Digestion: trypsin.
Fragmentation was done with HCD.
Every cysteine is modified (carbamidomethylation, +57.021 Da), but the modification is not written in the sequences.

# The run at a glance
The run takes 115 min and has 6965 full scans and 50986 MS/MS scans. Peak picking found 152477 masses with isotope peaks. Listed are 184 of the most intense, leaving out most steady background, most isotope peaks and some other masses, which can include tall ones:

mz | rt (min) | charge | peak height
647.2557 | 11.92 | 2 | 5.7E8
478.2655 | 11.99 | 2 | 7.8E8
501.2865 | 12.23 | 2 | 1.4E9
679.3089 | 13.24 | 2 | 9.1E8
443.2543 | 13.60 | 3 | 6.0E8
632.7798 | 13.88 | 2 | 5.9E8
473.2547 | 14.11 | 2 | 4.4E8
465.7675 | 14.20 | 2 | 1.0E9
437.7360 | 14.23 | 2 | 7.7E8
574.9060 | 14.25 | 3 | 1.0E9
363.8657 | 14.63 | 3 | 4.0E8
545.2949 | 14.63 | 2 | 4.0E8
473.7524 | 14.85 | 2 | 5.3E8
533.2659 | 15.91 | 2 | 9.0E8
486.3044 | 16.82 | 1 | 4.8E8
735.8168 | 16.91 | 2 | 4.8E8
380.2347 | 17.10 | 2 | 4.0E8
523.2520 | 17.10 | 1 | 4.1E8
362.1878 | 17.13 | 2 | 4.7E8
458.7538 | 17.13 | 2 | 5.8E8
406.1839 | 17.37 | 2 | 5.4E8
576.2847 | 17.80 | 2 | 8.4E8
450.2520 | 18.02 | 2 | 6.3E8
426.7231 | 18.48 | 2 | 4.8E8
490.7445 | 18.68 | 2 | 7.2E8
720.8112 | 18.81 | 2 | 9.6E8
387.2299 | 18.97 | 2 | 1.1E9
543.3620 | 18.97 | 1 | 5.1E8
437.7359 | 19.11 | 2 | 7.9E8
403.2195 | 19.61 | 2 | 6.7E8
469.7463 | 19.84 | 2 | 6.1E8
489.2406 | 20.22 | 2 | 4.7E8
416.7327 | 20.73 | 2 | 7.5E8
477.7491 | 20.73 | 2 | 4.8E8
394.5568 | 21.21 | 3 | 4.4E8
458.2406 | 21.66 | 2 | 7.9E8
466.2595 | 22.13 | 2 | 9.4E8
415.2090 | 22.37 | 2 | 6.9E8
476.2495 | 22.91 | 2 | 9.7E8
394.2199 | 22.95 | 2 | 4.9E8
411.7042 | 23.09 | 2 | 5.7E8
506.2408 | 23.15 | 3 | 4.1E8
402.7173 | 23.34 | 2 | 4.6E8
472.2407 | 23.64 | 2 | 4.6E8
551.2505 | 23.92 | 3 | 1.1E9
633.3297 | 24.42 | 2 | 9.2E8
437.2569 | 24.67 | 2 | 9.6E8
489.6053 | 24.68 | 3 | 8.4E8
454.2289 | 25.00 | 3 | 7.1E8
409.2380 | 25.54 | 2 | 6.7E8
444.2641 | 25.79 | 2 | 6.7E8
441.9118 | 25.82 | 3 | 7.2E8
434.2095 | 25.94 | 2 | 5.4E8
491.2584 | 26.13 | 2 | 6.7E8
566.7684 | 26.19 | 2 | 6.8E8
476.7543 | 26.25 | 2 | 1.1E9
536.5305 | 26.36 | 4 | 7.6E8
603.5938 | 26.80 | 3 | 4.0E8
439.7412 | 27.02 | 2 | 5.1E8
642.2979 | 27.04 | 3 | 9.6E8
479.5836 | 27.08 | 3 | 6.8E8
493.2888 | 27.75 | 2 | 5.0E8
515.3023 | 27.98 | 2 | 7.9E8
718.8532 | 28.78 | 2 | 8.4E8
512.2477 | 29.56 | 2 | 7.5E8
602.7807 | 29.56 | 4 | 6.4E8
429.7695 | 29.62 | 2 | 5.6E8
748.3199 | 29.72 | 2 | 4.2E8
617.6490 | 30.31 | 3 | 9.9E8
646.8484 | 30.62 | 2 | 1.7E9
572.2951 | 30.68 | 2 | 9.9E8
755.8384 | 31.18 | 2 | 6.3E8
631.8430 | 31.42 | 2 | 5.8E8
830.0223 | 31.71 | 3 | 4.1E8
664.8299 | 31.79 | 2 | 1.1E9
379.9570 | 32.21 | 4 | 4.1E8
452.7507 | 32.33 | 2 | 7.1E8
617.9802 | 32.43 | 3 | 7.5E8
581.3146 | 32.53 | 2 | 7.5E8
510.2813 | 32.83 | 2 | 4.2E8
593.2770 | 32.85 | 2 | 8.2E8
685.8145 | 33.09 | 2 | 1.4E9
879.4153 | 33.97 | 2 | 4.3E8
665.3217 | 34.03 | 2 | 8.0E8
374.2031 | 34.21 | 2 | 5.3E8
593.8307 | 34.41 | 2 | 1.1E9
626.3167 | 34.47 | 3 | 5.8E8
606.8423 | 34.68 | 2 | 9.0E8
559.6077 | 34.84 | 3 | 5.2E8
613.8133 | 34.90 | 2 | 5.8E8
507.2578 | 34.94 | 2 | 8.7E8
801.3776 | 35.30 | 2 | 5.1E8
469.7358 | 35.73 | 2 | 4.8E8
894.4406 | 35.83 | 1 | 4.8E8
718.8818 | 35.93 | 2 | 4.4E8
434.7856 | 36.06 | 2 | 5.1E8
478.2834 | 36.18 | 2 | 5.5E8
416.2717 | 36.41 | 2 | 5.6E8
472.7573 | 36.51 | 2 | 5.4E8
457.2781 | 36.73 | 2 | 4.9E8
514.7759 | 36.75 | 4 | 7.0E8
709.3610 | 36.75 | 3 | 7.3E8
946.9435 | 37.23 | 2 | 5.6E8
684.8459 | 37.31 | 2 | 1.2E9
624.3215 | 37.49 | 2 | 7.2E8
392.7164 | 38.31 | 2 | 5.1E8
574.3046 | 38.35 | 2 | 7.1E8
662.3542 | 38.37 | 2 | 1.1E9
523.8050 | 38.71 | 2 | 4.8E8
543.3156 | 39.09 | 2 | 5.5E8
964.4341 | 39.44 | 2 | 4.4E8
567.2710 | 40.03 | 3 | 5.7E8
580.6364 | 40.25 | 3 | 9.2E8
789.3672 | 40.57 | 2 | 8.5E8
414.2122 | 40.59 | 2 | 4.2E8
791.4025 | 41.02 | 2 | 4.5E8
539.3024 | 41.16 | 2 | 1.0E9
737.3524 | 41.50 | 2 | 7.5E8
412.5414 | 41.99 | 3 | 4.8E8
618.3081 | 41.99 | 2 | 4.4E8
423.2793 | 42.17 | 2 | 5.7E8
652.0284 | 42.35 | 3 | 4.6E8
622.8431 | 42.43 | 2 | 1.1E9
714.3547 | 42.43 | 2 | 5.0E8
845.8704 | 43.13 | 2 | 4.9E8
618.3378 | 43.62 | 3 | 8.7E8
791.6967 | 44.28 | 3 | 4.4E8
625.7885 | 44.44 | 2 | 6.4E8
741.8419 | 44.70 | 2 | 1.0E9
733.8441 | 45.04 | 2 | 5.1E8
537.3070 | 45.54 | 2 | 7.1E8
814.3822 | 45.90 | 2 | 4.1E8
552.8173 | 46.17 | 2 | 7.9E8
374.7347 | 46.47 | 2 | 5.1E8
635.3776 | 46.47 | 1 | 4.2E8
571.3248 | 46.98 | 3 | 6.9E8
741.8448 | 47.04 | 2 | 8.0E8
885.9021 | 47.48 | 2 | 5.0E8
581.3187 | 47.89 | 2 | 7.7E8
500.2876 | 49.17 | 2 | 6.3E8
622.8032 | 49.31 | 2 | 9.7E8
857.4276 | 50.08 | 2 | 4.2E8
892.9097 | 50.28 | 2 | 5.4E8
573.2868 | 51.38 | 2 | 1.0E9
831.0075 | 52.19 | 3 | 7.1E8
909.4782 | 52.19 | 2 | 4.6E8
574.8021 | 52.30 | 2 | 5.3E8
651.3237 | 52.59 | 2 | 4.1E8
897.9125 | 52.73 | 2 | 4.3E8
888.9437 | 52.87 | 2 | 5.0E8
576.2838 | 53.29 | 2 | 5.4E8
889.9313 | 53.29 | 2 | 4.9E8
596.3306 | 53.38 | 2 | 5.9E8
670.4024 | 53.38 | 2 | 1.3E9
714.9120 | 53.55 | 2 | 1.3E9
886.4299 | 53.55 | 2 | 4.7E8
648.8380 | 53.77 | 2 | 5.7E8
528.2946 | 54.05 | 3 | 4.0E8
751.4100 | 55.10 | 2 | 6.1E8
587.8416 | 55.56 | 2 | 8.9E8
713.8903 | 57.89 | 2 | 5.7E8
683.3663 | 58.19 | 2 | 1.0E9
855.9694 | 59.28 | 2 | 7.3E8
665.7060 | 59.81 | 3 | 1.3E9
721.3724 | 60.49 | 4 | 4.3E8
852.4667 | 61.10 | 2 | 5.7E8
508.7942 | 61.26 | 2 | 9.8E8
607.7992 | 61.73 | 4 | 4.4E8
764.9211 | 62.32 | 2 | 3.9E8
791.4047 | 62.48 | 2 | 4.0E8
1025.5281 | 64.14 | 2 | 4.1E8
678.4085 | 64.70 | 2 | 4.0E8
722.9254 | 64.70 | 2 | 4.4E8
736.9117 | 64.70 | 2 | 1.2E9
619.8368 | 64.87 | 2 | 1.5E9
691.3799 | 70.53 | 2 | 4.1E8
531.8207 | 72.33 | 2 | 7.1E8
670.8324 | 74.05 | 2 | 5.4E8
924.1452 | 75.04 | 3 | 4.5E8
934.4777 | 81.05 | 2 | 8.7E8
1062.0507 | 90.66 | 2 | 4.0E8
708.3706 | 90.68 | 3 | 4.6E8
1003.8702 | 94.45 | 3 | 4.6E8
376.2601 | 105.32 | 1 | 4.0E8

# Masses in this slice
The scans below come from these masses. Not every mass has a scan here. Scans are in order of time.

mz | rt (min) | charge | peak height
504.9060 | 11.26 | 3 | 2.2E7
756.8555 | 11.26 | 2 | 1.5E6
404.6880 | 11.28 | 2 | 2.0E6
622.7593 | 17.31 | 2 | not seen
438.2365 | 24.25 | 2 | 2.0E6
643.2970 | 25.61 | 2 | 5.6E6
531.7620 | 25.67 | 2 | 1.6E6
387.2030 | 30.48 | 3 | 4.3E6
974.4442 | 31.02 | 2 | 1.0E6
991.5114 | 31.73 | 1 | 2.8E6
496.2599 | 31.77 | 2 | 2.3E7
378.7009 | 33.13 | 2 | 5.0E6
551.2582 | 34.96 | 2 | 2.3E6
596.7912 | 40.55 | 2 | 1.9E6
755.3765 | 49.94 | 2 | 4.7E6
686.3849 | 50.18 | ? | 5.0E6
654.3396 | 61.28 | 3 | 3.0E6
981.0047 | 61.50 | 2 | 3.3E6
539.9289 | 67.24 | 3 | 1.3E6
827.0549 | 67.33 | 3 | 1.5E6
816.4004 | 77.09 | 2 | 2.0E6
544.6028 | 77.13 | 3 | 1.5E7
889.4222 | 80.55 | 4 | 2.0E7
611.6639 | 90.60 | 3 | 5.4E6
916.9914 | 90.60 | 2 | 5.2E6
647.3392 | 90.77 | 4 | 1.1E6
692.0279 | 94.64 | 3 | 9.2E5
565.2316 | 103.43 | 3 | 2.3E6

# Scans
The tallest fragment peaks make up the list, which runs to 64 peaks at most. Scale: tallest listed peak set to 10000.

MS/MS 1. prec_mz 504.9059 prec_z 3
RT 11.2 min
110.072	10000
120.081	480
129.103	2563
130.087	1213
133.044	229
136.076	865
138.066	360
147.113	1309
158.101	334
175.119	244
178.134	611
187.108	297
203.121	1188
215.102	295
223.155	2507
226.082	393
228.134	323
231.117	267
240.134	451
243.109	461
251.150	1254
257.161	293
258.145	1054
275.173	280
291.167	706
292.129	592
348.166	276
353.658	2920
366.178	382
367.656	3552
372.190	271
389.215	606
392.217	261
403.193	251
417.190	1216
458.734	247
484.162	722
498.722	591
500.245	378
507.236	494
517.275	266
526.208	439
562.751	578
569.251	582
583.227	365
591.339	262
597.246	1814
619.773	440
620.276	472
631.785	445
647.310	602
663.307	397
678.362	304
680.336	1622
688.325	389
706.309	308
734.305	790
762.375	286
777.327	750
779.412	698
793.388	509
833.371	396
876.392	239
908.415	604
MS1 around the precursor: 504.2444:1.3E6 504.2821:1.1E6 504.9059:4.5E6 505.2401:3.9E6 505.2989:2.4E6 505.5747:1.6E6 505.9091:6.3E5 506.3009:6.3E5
Peak labels: y1 +K 147.11; y2 +Q 275.17; y3 +N 389.22; y4 +Q 517.28; y5 +Y 680.34; y6 +V 779.41; y7(2+) +H 458.73; y10(2+) +DCA 631.79; y11(2+) +I 688.33; b2 +HI 251.15; b3 +D 366.18; b4 +C 526.21; b5 +A 597.25; b6 +H 734.31; b6(2+) 367.66; b7 +V 833.37; b7(2+) 417.19; b8(2+) +Y 498.72; b9(2+) +Q 562.75; b10(2+) +N 619.77; y1-H2O 129.10; y1-NH3 130.09; y2-H2O 257.16; y2-NH3 258.15; y3-NH3 372.19; y4-NH3 500.25; y5-NH3 663.31; y6-NH3 762.38; b3-H2O 348.17; a2 223.16; a5 569.25; a6 706.31; internal-QN 243.11; internal-YQ 292.13; internal-DCAH 484.16; immonium H 110.07; immonium C(cam) 133.04; immonium Y 136.08; b10(2+)+i 620.28
Proposed sequence: HIDCAHVYQNQK, very strong, 99%

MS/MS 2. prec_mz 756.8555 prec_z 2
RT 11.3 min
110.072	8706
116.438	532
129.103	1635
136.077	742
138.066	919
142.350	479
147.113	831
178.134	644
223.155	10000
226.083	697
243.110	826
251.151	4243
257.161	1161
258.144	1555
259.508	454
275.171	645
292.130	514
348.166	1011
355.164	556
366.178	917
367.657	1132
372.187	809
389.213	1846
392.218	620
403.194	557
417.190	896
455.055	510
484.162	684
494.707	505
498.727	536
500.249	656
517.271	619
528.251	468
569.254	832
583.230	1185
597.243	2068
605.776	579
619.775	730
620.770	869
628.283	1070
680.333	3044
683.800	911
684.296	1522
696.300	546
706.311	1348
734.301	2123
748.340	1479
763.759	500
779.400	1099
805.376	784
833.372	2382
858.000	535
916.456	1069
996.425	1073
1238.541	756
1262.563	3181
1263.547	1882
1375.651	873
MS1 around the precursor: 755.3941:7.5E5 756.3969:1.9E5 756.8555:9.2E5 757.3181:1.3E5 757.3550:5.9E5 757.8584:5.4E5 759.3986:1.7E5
The same neutral mass as scan 1, in a different charge state and at about the same time. Recurring here: that scan's b8(2+), b10(2+), y1, y2, y3, y4, y5 and y6.
Peak labels: y1 +K 147.11; y2 +Q 275.17; y3 +N 389.21; y4 +Q 517.27; y5 +Y 680.33; y6 +V 779.40; y7 +H 916.46; y10 +DCA 1262.56; y11 +I 1375.65; b2 +HI 251.15; b3 +D 366.18; b5 +CA 597.24; b6 +H 734.30; b6(2+) 367.66; b7 +V 833.37; b7(2+) 417.19; b8 +Y 996.43; b8(2+) 498.73; b10 +QN 1238.54; b10(2+) 619.78; b11(2+) +Q 683.80; y1-H2O 129.10; y2-H2O 257.16; y2-NH3 258.14; y3-NH3 372.19; y4-NH3 500.25; b3-H2O 348.17; a2 223.16; a5 569.25; a6 706.31; a7 805.38; p-NH3(2+) 748.34; internal-QN 243.11; internal-YQ 292.13; internal-DCAH 484.16; immonium H 110.07; immonium Y 136.08; b11(2+)+i 684.30
Proposed sequence: HIDCAHVYQNQK, very strong, 99%

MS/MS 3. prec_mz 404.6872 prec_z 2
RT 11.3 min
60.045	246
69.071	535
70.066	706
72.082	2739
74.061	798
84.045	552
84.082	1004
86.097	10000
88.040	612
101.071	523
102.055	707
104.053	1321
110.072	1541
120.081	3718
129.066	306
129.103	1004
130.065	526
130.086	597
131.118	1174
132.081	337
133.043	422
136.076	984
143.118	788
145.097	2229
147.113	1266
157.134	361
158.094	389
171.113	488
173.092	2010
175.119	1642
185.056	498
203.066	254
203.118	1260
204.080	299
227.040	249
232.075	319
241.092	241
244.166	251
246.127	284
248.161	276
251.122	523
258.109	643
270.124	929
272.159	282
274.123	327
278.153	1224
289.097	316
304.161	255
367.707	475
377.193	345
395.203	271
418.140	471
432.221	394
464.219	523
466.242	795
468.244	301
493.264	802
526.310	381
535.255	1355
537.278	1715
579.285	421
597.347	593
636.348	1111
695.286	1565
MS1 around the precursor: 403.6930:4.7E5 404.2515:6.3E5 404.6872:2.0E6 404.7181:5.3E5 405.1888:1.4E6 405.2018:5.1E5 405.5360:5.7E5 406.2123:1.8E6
Peak labels: y1 +K 147.11; y2 +M 278.15; y4 +GE 464.22; y5 +A 535.26; y6 +C 695.29; b2 +IC 274.12; y1-H2O 129.10; y1-NH3 130.09; a2 246.13; internal-AGE 258.11; internal-CAG 289.10; internal-CAGE 418.14; immonium E-H2O 84.05; immonium K-NH3 84.08; immonium L/I 86.10; immonium E 102.06; immonium M 104.05; immonium C(cam) 133.04
Proposed sequence: ICAGEMK, strong, 85%

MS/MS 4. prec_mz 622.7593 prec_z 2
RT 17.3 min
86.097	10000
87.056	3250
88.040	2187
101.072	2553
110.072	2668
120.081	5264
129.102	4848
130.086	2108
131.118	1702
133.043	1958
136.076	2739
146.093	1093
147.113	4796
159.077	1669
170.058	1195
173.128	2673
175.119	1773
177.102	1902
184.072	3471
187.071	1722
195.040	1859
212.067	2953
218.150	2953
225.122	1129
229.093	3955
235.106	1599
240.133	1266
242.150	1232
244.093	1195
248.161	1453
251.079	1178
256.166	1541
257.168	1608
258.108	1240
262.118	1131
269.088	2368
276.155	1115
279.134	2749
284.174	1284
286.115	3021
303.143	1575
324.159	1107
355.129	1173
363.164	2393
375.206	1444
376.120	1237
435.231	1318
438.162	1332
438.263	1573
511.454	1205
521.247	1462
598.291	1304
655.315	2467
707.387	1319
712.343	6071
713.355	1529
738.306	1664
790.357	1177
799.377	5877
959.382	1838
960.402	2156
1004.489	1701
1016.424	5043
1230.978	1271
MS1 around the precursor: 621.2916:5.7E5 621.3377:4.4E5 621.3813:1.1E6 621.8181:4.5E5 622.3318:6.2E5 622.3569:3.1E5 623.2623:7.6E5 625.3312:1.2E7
Peak labels: y2 +PY 279.13; y3 +R 435.23; y4 +Y 598.29; y5 +G 655.32; y6 +G 712.34; y7 +S 799.38; y9 +GC 1016.42; b2 +NN 229.09; b3 +G 286.12; b2-NH3 212.07; b3-NH3 269.09; a1 87.06; immonium C(cam) 133.04; immonium Y 136.08
Proposed sequence: NNGCSGGYRPY, very strong, 99%

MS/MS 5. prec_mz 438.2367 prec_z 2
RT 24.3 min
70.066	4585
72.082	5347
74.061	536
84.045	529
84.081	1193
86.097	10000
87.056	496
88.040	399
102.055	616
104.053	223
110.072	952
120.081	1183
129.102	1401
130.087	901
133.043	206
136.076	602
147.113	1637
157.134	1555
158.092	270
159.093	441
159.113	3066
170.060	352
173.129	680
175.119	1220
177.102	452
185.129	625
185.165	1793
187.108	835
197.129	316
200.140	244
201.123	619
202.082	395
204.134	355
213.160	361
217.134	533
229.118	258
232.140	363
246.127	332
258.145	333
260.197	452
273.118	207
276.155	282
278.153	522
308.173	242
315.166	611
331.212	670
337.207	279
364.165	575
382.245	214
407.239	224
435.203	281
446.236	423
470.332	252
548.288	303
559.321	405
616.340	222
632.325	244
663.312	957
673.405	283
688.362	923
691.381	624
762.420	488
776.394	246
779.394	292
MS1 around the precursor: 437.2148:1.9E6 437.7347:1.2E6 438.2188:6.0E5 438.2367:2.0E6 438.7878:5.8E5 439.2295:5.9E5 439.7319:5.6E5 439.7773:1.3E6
Peak labels: y1 +K 147.11; y2 +G 204.13; y3 +C 364.17; y4 +A 435.20; y5 +L 548.29; y6 +D 663.31; y7 +L 776.39; b2 +VL 213.16; y1-H2O 129.10; y1-NH3 130.09; y2-NH3 187.11; a2 185.17; internal-LA-CO 157.13; internal-LA 185.13; internal-LD-CO 201.12; internal-LD 229.12; immonium V 72.08; immonium K-NH3 84.08; immonium L/I 86.10; immonium D 88.04; immonium C(cam) 133.04
Proposed sequence: VLDLACGK, very strong, 99%

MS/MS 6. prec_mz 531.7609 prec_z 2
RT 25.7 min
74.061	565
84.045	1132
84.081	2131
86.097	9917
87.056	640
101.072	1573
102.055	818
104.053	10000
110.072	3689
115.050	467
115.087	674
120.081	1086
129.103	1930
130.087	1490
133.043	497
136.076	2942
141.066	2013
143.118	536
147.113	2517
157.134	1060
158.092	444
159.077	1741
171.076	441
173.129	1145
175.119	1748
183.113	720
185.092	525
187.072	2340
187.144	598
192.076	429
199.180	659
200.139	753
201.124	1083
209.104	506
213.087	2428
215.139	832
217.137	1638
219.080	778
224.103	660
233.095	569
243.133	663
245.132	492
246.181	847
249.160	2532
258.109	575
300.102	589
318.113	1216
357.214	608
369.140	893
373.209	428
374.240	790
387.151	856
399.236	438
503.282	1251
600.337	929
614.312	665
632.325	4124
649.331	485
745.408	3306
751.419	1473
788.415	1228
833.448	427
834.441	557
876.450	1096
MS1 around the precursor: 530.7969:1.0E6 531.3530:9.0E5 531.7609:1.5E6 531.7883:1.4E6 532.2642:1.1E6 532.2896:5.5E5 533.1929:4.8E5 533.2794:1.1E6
Peak labels: y1 +K 147.11; y2 +V 246.18; y3 +Q 374.24; y4 +E 503.28; y5 +E 632.33; y6 +L 745.41; y6(2+) 373.21; y7 +M 876.45; b2 +AD 187.07; b3 +M 318.11; y1-H2O 129.10; y1-NH3 130.09; y3-NH3 357.21; y5-H2O 614.31; b3-H2O 300.10; a2 159.08; internal-LE-CO 215.14; internal-ML-CO 217.14; internal-LE 243.13; internal-ML 245.13; internal-EQ 258.11; internal-EEQ-H2O 369.14; internal-EEQ 387.15; immonium E-H2O 84.05; immonium K-NH3 84.08; immonium L/I 86.10; immonium Q 101.07; immonium E 102.06; immonium M 104.05
Proposed sequence: ADMLEEQVK, very strong, 99%

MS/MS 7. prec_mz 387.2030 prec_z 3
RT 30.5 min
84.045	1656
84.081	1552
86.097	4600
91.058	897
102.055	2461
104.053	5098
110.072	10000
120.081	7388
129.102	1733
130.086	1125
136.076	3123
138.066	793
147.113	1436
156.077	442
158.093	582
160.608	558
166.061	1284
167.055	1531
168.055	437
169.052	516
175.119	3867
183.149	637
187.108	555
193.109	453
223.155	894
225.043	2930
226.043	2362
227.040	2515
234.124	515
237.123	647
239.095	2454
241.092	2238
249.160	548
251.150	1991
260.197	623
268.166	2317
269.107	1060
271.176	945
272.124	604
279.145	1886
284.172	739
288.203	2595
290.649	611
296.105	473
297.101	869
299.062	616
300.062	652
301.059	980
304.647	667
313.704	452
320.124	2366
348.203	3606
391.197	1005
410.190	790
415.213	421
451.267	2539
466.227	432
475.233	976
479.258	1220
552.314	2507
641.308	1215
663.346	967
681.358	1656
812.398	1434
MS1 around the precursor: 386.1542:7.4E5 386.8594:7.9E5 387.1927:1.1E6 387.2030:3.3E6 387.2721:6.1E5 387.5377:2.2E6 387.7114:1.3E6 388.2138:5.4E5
Peak labels: y1 +R 175.12; y2 +I 288.20; y3 +Y 451.27; y4 +T 552.31; y5 +E 681.36; y6 +M 812.40; y7(2+) +H 475.23; b3 +PIH 348.20; b5(2+) +ME 304.65; y1-NH3 158.09; y2-NH3 271.18; y5-H2O 663.35; y7-H2O(2+) 466.23; a2 183.15; internal-IH-CO 223.16; internal-IH 251.15; internal-HM 269.11; immonium E-H2O 84.05; immonium L/I 86.10; immonium E 102.06; immonium M 104.05; immonium H 110.07; immonium Y 136.08
Proposed sequence: PIHMETYIR, very strong, 99%

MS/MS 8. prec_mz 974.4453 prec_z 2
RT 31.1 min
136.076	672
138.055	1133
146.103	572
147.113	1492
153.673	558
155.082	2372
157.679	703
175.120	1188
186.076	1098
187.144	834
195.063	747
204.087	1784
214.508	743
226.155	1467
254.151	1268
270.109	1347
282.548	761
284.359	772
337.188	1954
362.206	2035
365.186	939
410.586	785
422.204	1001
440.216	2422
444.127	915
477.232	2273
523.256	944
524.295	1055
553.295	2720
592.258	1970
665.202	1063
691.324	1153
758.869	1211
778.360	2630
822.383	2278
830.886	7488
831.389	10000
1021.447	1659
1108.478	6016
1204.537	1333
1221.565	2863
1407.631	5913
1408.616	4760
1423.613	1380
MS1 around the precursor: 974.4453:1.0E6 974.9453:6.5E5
Peak labels: y1 +K 147.11; y3 +SQ 362.21; y4 +D 477.23; y5 +D 592.26; y6 +V 691.32; y7 +S 778.36; y9 +QD 1021.45; y10 +S 1108.48; y11 +I 1221.57; y13 +GE 1407.63; y16(2+) +PGV 830.89; y11-NH3 1204.54; y16-NH3(2+) 822.38; b3-H2O 270.11; b6-H2O 523.26; internal-PG 155.08; internal-PGV 254.15; internal-PGVGE 440.22; y16(2+)+i 831.39
Proposed sequence: ASEPGVGEISQDSVDDSQK, very strong, 99%

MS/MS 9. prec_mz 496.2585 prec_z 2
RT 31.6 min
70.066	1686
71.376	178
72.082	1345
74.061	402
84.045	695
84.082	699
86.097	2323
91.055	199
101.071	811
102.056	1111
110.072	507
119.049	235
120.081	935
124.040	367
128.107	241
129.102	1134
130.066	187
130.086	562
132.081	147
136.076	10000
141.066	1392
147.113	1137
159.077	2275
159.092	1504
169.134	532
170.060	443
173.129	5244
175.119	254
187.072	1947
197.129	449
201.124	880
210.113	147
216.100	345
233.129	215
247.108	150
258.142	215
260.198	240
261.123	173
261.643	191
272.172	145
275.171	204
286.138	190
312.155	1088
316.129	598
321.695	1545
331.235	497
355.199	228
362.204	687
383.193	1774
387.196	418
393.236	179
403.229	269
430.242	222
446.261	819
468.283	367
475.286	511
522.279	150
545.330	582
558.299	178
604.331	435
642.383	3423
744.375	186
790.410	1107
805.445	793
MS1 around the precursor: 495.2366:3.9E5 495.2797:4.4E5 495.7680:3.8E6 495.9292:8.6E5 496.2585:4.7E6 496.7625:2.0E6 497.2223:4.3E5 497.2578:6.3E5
Peak labels: y1 +K 147.11; y2 +L 260.20; y3 +A 331.24; y4 +D 446.26; y5 +V 545.33; y6 +P 642.38; y6(2+) 321.70; y7 +Y 805.45; y7(2+) 403.23; b2 +GE 187.07; y1-H2O 129.10; y1-NH3 130.09; a2 159.08; internal-PV-CO 169.13; internal-PV 197.13; internal-YP-CO 233.13; internal-YP 261.12; internal-VDA 286.14; internal-PVD 312.16; internal-PVDA 383.19; immonium P 70.07; immonium V 72.08; immonium E-H2O 84.05; immonium K-NH3 84.08; immonium L/I 86.10; immonium E 102.06; immonium Y 136.08
Proposed sequence: GEYPVDALK, very strong, 99%
Likely co-fragmented peptide: TVWEISQK, 2+, precursor 495.77. Ions: b2 201.12; y2 275.17; y3 362.20; y4 475.29; y5 604.33; y6 790.41

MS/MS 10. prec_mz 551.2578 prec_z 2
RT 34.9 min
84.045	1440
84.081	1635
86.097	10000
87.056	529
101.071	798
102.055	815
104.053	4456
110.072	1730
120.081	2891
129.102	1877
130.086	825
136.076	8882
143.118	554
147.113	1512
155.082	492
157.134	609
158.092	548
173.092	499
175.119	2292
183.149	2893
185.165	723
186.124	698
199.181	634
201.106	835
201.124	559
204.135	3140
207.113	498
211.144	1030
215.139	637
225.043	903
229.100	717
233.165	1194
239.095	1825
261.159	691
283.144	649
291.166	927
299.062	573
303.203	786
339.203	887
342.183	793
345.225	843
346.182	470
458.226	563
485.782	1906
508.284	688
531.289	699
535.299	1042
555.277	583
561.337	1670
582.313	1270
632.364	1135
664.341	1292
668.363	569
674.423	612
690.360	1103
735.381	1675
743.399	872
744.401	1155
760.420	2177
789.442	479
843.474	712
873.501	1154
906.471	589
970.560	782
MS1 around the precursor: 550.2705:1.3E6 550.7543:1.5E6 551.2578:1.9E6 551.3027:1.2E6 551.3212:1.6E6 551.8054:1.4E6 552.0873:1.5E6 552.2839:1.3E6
Peak labels: y1 +R 175.12; y4 +FVN 535.30; y5 +E 664.34; y6 +A 735.38; y1-NH3 158.09; immonium E-H2O 84.05; immonium N 87.06; immonium E 102.06; immonium F 120.08; immonium Y 136.08
Proposed sequence: DSYAEFVNR via the M+1 peak, moderate, 80%

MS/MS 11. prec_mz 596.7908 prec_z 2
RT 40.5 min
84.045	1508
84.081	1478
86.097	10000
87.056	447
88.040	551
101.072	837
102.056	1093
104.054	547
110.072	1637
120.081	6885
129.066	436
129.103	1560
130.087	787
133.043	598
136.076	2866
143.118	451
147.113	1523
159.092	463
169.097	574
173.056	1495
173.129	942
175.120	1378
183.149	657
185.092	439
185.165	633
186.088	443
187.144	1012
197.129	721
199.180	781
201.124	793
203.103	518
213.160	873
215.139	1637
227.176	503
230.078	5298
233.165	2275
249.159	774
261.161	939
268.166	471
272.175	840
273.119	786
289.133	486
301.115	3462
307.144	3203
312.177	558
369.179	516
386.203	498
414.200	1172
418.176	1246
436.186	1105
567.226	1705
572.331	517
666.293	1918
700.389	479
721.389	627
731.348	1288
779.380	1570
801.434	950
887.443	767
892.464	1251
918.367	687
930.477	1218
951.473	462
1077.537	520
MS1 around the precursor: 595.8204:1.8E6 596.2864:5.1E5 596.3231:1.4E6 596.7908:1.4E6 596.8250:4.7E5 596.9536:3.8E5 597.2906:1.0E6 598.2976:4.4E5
Peak labels: y1 +K 147.11; y2 +C 307.14; y3 +E 436.19; y4 +M 567.23; y5 +V 666.29; y6 +I 779.38; y7 +L 892.46; y10 +GGA 1077.54; b2 +DG 173.06; b3 +G 230.08; b4 +A 301.12; b5 +L 414.20; y1-H2O 129.10; y1-NH3 130.09; y2-H2O 289.13; y3-H2O 418.18; a1 88.04; a4 273.12; a5 386.20; internal-GA-CO 101.07; internal-GA 129.07; internal-IV-CO 185.17; internal-GGA 186.09; internal-LI-CO 199.18; internal-IV 213.16; internal-LI 227.18; immonium E-H2O 84.05; immonium K-NH3 84.08; immonium L/I 86.10; immonium E 102.06; immonium M 104.05; immonium C(cam) 133.04
Proposed sequence: DGGALIVMECK, very strong, 99%
Likely co-fragmented peptide: LFETQFIHR, 2+, precursor 595.82. Ions: y1 175.12; b2 261.16; y2 312.18; y4 572.33; y5 700.39; y6 801.43; y7 930.48

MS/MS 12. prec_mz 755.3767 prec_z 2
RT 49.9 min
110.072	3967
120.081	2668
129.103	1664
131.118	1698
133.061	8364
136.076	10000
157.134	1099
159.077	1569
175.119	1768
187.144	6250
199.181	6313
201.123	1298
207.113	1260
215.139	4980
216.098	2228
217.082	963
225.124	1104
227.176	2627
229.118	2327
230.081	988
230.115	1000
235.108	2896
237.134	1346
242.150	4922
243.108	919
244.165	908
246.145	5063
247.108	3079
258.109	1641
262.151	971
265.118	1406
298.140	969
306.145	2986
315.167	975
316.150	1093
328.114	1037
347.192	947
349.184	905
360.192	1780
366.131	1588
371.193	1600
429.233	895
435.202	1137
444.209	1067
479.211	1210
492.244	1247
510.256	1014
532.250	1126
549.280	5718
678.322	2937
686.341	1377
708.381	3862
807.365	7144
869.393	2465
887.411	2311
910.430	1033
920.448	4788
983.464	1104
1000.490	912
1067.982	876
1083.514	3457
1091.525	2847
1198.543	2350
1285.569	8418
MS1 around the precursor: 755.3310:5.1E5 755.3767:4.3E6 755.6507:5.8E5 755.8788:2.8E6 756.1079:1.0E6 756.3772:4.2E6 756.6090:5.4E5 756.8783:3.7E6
Peak labels: y1 +N 133.06; y2 +L 246.15; y3 +T 347.19; y4 +Y 510.26; b2 +LQ 242.15; b3 +E 371.19; b6 +SEV 686.34; b8 +NS 887.41; b9 +I 1000.49; y2-NH3 229.12; y4-H2O 492.24; b2-NH3 225.12; b8-H2O 869.39; b9-NH3 983.46; internal-SEV-H2O 298.14; internal-NSI 315.17; internal-SEV 316.15; immonium Y 136.08
Proposed sequence: LQESEVNSIYTLN, very strong, 99%

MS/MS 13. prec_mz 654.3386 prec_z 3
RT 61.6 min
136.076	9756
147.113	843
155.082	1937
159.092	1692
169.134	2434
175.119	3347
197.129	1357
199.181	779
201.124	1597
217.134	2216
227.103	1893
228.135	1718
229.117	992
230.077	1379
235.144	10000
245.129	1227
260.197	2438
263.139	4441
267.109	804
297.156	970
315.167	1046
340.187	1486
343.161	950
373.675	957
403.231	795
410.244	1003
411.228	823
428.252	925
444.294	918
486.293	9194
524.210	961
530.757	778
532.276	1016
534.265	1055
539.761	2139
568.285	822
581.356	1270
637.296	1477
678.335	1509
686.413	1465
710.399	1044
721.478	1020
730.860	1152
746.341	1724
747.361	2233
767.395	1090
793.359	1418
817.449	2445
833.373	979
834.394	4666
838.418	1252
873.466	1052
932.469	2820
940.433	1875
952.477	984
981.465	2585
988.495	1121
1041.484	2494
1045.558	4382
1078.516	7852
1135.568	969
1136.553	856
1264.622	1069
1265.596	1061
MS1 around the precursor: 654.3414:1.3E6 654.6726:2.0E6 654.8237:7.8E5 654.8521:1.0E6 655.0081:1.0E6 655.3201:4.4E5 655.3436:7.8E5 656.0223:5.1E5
Peak labels: y1 +R 175.12; y3 +ID 403.23; y4 +E 532.28; y6 +SQ 747.36; y7 +S 834.39; y8 +F 981.47; y9 +P 1078.52; y9(2+) 539.76; b2 +VQ 228.14; b3 +S 315.17; b4 +L 428.25; y9-H2O(2+) 530.76; b3-H2O 297.16; b4-H2O 410.24; b4-NH3 411.23; internal-LN[Deamidated]N 343.16
Proposed sequence: VQSLLN[Deamidated]NIPFSSQEIDR, weak, 55% or VQSLLNN[Deamidated]IPFSSQEIDR, weak, 40%
Localization is not certain.

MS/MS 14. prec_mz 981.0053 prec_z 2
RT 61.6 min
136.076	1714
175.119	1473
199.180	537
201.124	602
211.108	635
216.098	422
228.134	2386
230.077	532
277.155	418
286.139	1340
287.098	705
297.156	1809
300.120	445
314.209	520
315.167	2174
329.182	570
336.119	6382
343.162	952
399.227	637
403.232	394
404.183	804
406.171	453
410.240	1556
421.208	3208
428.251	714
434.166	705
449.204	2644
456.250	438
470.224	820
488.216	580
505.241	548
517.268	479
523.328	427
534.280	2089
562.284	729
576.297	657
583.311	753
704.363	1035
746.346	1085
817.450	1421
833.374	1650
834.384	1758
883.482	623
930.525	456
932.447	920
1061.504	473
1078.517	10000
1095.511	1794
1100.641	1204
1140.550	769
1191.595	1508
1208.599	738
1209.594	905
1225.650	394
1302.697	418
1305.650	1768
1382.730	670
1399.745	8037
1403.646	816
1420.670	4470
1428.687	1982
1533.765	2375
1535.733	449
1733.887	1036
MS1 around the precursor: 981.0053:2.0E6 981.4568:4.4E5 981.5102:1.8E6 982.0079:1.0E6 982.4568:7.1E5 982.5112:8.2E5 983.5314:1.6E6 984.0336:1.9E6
Peak labels: y1 +R 175.12; y3 +ID 403.23; y7 834.38; y9 +PF 1078.52; y10 +I 1191.60; y11 +N 1305.65; y12 +N[Deamidated] 1420.67; y13 +L 1533.77; y15 +SL 1733.89; b2 +VQ 228.13; b3 +S 315.17; b4 +L 428.25; b8 883.48; y9-NH3 1061.50; y12-NH3 1403.65; b2-NH3 211.11; b3-H2O 297.16; b4-H2O 410.24; b5-H2O 523.33; internal-SLL 314.21; internal-QSL 329.18; internal-LN[Deamidated]N 343.16
Proposed sequence: VQSLLN[Deamidated]NIPFSSQEIDR, very strong, 98%

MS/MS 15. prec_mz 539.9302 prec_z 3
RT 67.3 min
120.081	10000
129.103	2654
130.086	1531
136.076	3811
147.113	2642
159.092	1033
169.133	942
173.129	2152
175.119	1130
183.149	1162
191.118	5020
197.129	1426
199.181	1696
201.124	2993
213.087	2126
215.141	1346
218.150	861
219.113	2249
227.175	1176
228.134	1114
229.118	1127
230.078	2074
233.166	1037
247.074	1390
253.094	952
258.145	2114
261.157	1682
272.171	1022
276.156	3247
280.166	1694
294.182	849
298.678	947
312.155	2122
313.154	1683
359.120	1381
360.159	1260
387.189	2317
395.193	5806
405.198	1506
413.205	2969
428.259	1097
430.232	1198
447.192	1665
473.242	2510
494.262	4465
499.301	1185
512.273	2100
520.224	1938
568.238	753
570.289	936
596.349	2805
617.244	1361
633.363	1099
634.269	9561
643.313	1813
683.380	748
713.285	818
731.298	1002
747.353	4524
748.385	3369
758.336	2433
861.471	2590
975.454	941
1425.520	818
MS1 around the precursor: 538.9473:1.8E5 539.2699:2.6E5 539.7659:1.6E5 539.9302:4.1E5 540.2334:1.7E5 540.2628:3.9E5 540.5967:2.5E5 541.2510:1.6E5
Peak labels: y1 +K 147.11; y2 +E 276.16; y3 +E 405.20; y4 +D 520.22; y5 +N 634.27; y6 +I 747.35; b2 +DP 213.09; b3 +V 312.16; b4 +T 413.21; b5 +V 512.27; b6 +M 643.31; b7 +D 758.34; y1-H2O 129.10; y1-NH3 130.09; y2-H2O 258.15; y3-H2O 387.19; y5-NH3 617.24; b4-H2O 395.19; b5-H2O 494.26; internal-PV-CO 169.13; internal-VT-CO 173.13; internal-PV 197.13; internal-II-CO 199.18; internal-VT 201.12; internal-II 227.18; internal-IN 228.13; internal-DI 229.12; internal-ND 230.08; internal-MD 247.07; internal-NDE 359.12; internal-MDI 360.16; internal-TVMD 447.19; internal-MDII 473.24
Proposed sequence: DPVTVMDIINDEEK, very strong, 99%

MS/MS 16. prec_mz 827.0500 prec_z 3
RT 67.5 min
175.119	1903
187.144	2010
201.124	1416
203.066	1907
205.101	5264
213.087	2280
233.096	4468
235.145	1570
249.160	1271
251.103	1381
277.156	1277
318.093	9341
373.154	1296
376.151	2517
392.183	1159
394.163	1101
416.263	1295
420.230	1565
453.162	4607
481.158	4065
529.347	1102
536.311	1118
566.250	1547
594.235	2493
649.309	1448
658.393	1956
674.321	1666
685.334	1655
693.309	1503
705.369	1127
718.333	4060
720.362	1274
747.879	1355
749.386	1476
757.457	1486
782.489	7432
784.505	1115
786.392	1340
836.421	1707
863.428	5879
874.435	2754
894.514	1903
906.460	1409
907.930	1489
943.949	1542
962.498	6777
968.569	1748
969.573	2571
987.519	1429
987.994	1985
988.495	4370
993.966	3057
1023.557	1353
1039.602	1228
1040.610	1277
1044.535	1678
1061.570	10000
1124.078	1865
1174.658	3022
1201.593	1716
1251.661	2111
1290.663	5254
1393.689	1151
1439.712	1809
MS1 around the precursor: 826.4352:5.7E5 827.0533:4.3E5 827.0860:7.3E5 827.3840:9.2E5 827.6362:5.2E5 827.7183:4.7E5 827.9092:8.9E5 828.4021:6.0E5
Peak labels: y1 +R 175.12; y3 +LQ 416.26; y4 +I 529.35; y5 +E 658.39; y6 +V 757.46; y7 +H 894.51; y8 +E 1023.56; y10 +DL 1251.66; y12 +GM 1439.71; y12(2+) 720.36; y15(2+) +EDM 907.93; y17(2+) +TA 993.97; b3 +ETY 394.16; b2-H2O 213.09; b3-H2O 376.15
Proposed sequence: ETYVTAEDMGMDLEHVEILQR, strong, 90%

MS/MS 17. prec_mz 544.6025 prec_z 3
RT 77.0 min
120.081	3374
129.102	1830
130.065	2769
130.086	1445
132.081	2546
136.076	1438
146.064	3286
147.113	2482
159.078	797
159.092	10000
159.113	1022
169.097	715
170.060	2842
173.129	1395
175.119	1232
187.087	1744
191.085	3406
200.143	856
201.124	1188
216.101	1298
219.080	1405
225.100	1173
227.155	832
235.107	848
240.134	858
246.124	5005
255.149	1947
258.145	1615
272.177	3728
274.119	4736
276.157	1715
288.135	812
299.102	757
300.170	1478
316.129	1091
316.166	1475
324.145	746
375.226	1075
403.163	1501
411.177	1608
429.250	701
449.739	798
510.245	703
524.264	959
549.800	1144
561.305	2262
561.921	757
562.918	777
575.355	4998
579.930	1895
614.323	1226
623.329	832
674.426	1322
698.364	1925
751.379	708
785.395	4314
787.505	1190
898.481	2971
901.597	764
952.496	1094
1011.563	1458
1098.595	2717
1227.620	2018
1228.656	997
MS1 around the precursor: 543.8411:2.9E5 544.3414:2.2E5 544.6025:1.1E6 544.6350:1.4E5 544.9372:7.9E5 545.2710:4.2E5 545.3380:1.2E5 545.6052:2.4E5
Peak labels: y1 +K 147.11; y2 +E 276.16; y3 +V 375.23; y4 +W 561.31; y5 +H 698.36; y6 +S 785.40; y7 +L 898.48; y7(2+) 449.74; y8 +L 1011.56; y9 +S 1098.60; y9(2+) 549.80; y10(2+) +E 614.32; b2 +MS 219.08; y1-H2O 129.10; y1-NH3 130.09; y2-H2O 258.15; a2 191.09; internal-SWE 403.16; internal-SHW 411.18; internal-SHWV 510.25; internal-LSHW 524.26; immonium W 159.09
Proposed sequence: MSWESLLSHWVEK, very strong, 99%

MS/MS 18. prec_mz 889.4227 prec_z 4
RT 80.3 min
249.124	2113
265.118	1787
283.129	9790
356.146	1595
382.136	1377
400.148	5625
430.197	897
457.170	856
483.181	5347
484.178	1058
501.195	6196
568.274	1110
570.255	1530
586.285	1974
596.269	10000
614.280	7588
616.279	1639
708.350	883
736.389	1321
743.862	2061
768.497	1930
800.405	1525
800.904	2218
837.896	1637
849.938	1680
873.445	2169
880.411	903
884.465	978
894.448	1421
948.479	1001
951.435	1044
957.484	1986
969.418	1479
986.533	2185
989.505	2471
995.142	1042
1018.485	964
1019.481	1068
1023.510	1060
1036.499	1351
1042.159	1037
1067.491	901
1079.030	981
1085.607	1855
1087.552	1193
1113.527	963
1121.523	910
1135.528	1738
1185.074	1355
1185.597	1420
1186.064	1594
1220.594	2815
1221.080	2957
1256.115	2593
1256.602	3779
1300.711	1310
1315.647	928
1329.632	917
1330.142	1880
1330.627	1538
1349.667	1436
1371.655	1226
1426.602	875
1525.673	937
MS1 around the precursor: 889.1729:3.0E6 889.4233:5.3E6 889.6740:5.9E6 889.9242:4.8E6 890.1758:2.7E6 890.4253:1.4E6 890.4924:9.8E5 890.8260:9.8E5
Peak labels: no ion series assigned
Proposed sequence: no peptide assigned

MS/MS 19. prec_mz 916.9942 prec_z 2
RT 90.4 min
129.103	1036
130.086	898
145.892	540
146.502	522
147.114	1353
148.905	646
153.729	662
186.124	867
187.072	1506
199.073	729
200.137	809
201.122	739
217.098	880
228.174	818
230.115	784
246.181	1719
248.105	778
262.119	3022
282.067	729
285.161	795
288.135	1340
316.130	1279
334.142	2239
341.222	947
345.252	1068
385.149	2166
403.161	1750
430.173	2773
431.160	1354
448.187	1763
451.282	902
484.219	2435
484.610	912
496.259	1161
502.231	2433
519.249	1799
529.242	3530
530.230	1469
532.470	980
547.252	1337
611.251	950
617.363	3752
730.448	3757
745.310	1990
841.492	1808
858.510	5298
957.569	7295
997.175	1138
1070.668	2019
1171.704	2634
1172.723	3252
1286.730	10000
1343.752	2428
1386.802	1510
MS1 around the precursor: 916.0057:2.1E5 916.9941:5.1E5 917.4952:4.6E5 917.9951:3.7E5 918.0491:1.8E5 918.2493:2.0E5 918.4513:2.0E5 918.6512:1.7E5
Peak labels: y1 +K 147.11; y2 +V 246.18; y3 +V 345.25; y6 +ANS 617.36; y7 +L 730.45; y8 +Q 858.51; y9 +V 957.57; y10 +I 1070.67; y11 +T 1171.70; y12 +D 1286.73; b2 +EG 187.07; b3 +F 334.14; b4 +N 448.19; b5 +V 547.25; y1-H2O 129.10; y1-NH3 130.09; y8-NH3 841.49; b3-H2O 316.13; b4-H2O 430.17; b4-NH3 431.16; b5-H2O 529.24; b5-NH3 530.23; b7-H2O 745.31; internal-FN 262.12; internal-IVQ 341.22
Proposed sequence: EGFNVDTIVQLANSVVK, very strong, 99%

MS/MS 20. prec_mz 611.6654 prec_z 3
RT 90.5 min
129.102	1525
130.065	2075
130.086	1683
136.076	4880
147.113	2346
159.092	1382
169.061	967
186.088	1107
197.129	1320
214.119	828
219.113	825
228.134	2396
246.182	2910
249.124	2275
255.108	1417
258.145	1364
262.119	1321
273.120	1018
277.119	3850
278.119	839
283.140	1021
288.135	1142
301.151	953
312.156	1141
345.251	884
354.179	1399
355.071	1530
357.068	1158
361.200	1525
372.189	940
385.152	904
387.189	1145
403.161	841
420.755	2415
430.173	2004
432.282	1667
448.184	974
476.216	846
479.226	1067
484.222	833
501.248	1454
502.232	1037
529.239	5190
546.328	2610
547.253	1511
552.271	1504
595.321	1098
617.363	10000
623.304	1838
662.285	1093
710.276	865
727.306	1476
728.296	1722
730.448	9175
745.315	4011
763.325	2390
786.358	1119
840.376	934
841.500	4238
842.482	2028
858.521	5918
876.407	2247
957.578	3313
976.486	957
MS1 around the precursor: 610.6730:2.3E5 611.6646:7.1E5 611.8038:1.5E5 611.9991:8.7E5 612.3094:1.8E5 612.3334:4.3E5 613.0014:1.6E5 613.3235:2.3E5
The same neutral mass as scan 19, at another charge and at about the same time. Shared peaks include scan 19's b4, b5, y1, y2, y3, y6, y7 and y9.
Peak labels: y1 +K 147.11; y2 +V 246.18; y3 +V 345.25; y4 +S 432.28; y5 +N 546.33; y6 +A 617.36; y7 +L 730.45; y9 +VQ 957.58; b4 448.18; b5 +V 547.25; b6 +D 662.29; b7 +T 763.33; b8 +I 876.41; y1-H2O 129.10; y1-NH3 130.09; y8-H2O(2+) 420.76; b2-H2O 169.06; b4-H2O 430.17; b5-H2O 529.24; b7-H2O 745.32; internal-AN 186.09; internal-NV 214.12; internal-VQ 228.13; internal-ANS-H2O 255.11; internal-FN 262.12; internal-ANS 273.12; internal-NSV-H2O 283.14; internal-NSV 301.15; internal-ANSV 372.19; internal-FNVD 476.22
Proposed sequence: EGFNVDTIVQLANSVVK, very strong, 99%

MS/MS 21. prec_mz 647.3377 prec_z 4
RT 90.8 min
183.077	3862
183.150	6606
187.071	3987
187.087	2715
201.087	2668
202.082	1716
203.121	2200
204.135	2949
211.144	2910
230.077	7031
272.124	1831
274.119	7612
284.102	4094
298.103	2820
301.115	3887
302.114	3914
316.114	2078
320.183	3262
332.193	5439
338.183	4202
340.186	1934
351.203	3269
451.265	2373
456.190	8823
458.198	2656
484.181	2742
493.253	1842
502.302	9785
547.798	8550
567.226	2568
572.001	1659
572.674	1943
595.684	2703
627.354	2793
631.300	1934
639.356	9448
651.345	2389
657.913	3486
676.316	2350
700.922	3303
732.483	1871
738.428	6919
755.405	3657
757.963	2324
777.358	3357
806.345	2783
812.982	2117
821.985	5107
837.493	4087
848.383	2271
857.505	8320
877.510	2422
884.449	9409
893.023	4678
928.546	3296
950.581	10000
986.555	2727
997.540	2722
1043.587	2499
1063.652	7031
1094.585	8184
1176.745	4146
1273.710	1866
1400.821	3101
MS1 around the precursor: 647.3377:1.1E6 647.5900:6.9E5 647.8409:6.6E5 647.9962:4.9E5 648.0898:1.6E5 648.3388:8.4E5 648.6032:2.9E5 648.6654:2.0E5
Peak labels: y3 +GQK 332.19; y5 +GI 502.30; y6 +H 639.36; y6(2+) 320.18; y7 +V 738.43; y8 +V 837.49; y9 +L 950.58; y10 +I 1063.65; y11 +L 1176.75; y13(2+) +SH 700.92; y15(2+) +EI 821.99; y16(2+) +A 857.51; y16(3+) 572.00; y17(2+) +A 893.02; y17(3+) 595.68; y18(2+) +A 928.55; b2 +EA 201.09; b3 +D 316.11; y15-H2O(2+) 812.98; b2-H2O 183.08; b3-H2O 298.10; b4-H2O 484.18; internal-AD 187.07; internal-ND-CO 202.08; internal-ND 230.08; internal-AAE 272.12; internal-DW-CO 274.12; internal-NDA 301.12; internal-DW 302.11; internal-ISH 338.18; internal-ISHL 451.27
Proposed sequence: EADWNDAAAEISHLILVVHGIGQK, very strong, 99%

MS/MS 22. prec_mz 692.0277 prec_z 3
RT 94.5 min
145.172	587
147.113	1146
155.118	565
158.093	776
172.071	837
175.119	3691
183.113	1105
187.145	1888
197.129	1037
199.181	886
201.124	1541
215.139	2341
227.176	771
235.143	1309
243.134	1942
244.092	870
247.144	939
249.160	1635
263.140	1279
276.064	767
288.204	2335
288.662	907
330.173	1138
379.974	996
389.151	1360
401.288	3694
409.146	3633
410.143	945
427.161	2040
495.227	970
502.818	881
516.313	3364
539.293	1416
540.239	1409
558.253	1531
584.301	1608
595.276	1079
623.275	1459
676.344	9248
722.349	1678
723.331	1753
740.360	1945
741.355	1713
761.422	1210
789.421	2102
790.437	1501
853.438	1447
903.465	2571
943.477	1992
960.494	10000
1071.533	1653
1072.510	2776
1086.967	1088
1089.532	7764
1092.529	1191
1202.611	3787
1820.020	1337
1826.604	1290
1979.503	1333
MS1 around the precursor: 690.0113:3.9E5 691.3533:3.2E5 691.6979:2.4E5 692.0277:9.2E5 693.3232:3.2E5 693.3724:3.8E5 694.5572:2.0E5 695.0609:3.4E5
Peak labels: y1 +R 175.12; y2 +I 288.20; y3 +I 401.29; y4 +D 516.31; y5 +C 676.34; y6 +I 789.42; y7 +N 903.47; y8 +G 960.49; y9 +E 1089.53; y10 +I 1202.61; b2 +EN 244.09; b5 +NSL 558.25; y1-NH3 158.09; y8-NH3 943.48; y9-H2O 1071.53; y9-NH3 1072.51; b4-H2O 427.16; b5-H2O 540.24; b7-H2O 740.36; b7-NH3 741.36; b8-H2O 853.44; internal-GN 172.07; internal-SL-H2O 183.11; internal-TI-CO 187.15; internal-TI-H2O 197.13; internal-II-CO 199.18; internal-SL 201.12; internal-TI 215.14; internal-II 227.18; internal-IE 243.13; internal-CD 276.06; internal-ICD 389.15
Proposed sequence: ENNSLVTIIEGNICDIIR via the M+1 peak, very strong, 99%

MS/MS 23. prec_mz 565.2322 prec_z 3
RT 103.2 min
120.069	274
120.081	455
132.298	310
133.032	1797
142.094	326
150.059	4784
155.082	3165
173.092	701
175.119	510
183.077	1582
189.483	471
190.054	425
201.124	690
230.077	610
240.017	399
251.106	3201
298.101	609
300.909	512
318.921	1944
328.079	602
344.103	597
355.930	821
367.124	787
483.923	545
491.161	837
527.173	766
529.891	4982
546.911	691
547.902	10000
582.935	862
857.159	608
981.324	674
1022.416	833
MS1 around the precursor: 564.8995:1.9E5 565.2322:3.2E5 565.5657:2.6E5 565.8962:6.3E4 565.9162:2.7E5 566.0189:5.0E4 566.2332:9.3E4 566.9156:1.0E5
Peak labels: no ion series assigned
Proposed sequence: unassigned

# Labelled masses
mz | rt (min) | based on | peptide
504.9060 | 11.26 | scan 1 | HIDCAHVYQNQK
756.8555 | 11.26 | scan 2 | HIDCAHVYQNQK
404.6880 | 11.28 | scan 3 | ICAGEMK
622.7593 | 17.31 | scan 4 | NNGCSGGYRPY
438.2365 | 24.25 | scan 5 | VLDLACGK
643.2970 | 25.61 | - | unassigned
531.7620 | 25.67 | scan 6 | ADMLEEQVK
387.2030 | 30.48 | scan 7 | PIHMETYIR
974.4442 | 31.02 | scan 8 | ASEPGVGEISQDSVDDSQK
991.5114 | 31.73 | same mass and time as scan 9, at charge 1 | GEYPVDALK
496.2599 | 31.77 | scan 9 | GEYPVDALK
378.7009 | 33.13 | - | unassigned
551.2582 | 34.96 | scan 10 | DSYAEFVNR via the M+1 peak (uncertain)
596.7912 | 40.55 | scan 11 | DGGALIVMECK
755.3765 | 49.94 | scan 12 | LQESEVNSIYTLN
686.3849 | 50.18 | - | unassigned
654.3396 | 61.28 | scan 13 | VQSLLN[Deamidated]NIPFSSQEIDR (site uncertain)
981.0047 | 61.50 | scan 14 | VQSLLN[Deamidated]NIPFSSQEIDR
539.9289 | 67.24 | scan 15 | DPVTVMDIINDEEK
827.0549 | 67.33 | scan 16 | ETYVTAEDMGMDLEHVEILQR
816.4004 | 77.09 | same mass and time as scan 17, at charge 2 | MSWESLLSHWVEK
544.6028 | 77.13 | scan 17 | MSWESLLSHWVEK
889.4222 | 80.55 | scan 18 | unassigned
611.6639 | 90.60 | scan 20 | EGFNVDTIVQLANSVVK
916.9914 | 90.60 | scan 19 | EGFNVDTIVQLANSVVK
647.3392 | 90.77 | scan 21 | EADWNDAAAEISHLILVVHGIGQK
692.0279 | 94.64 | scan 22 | ENNSLVTIIEGNICDIIR via the M+1 peak
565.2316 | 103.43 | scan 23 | unassigned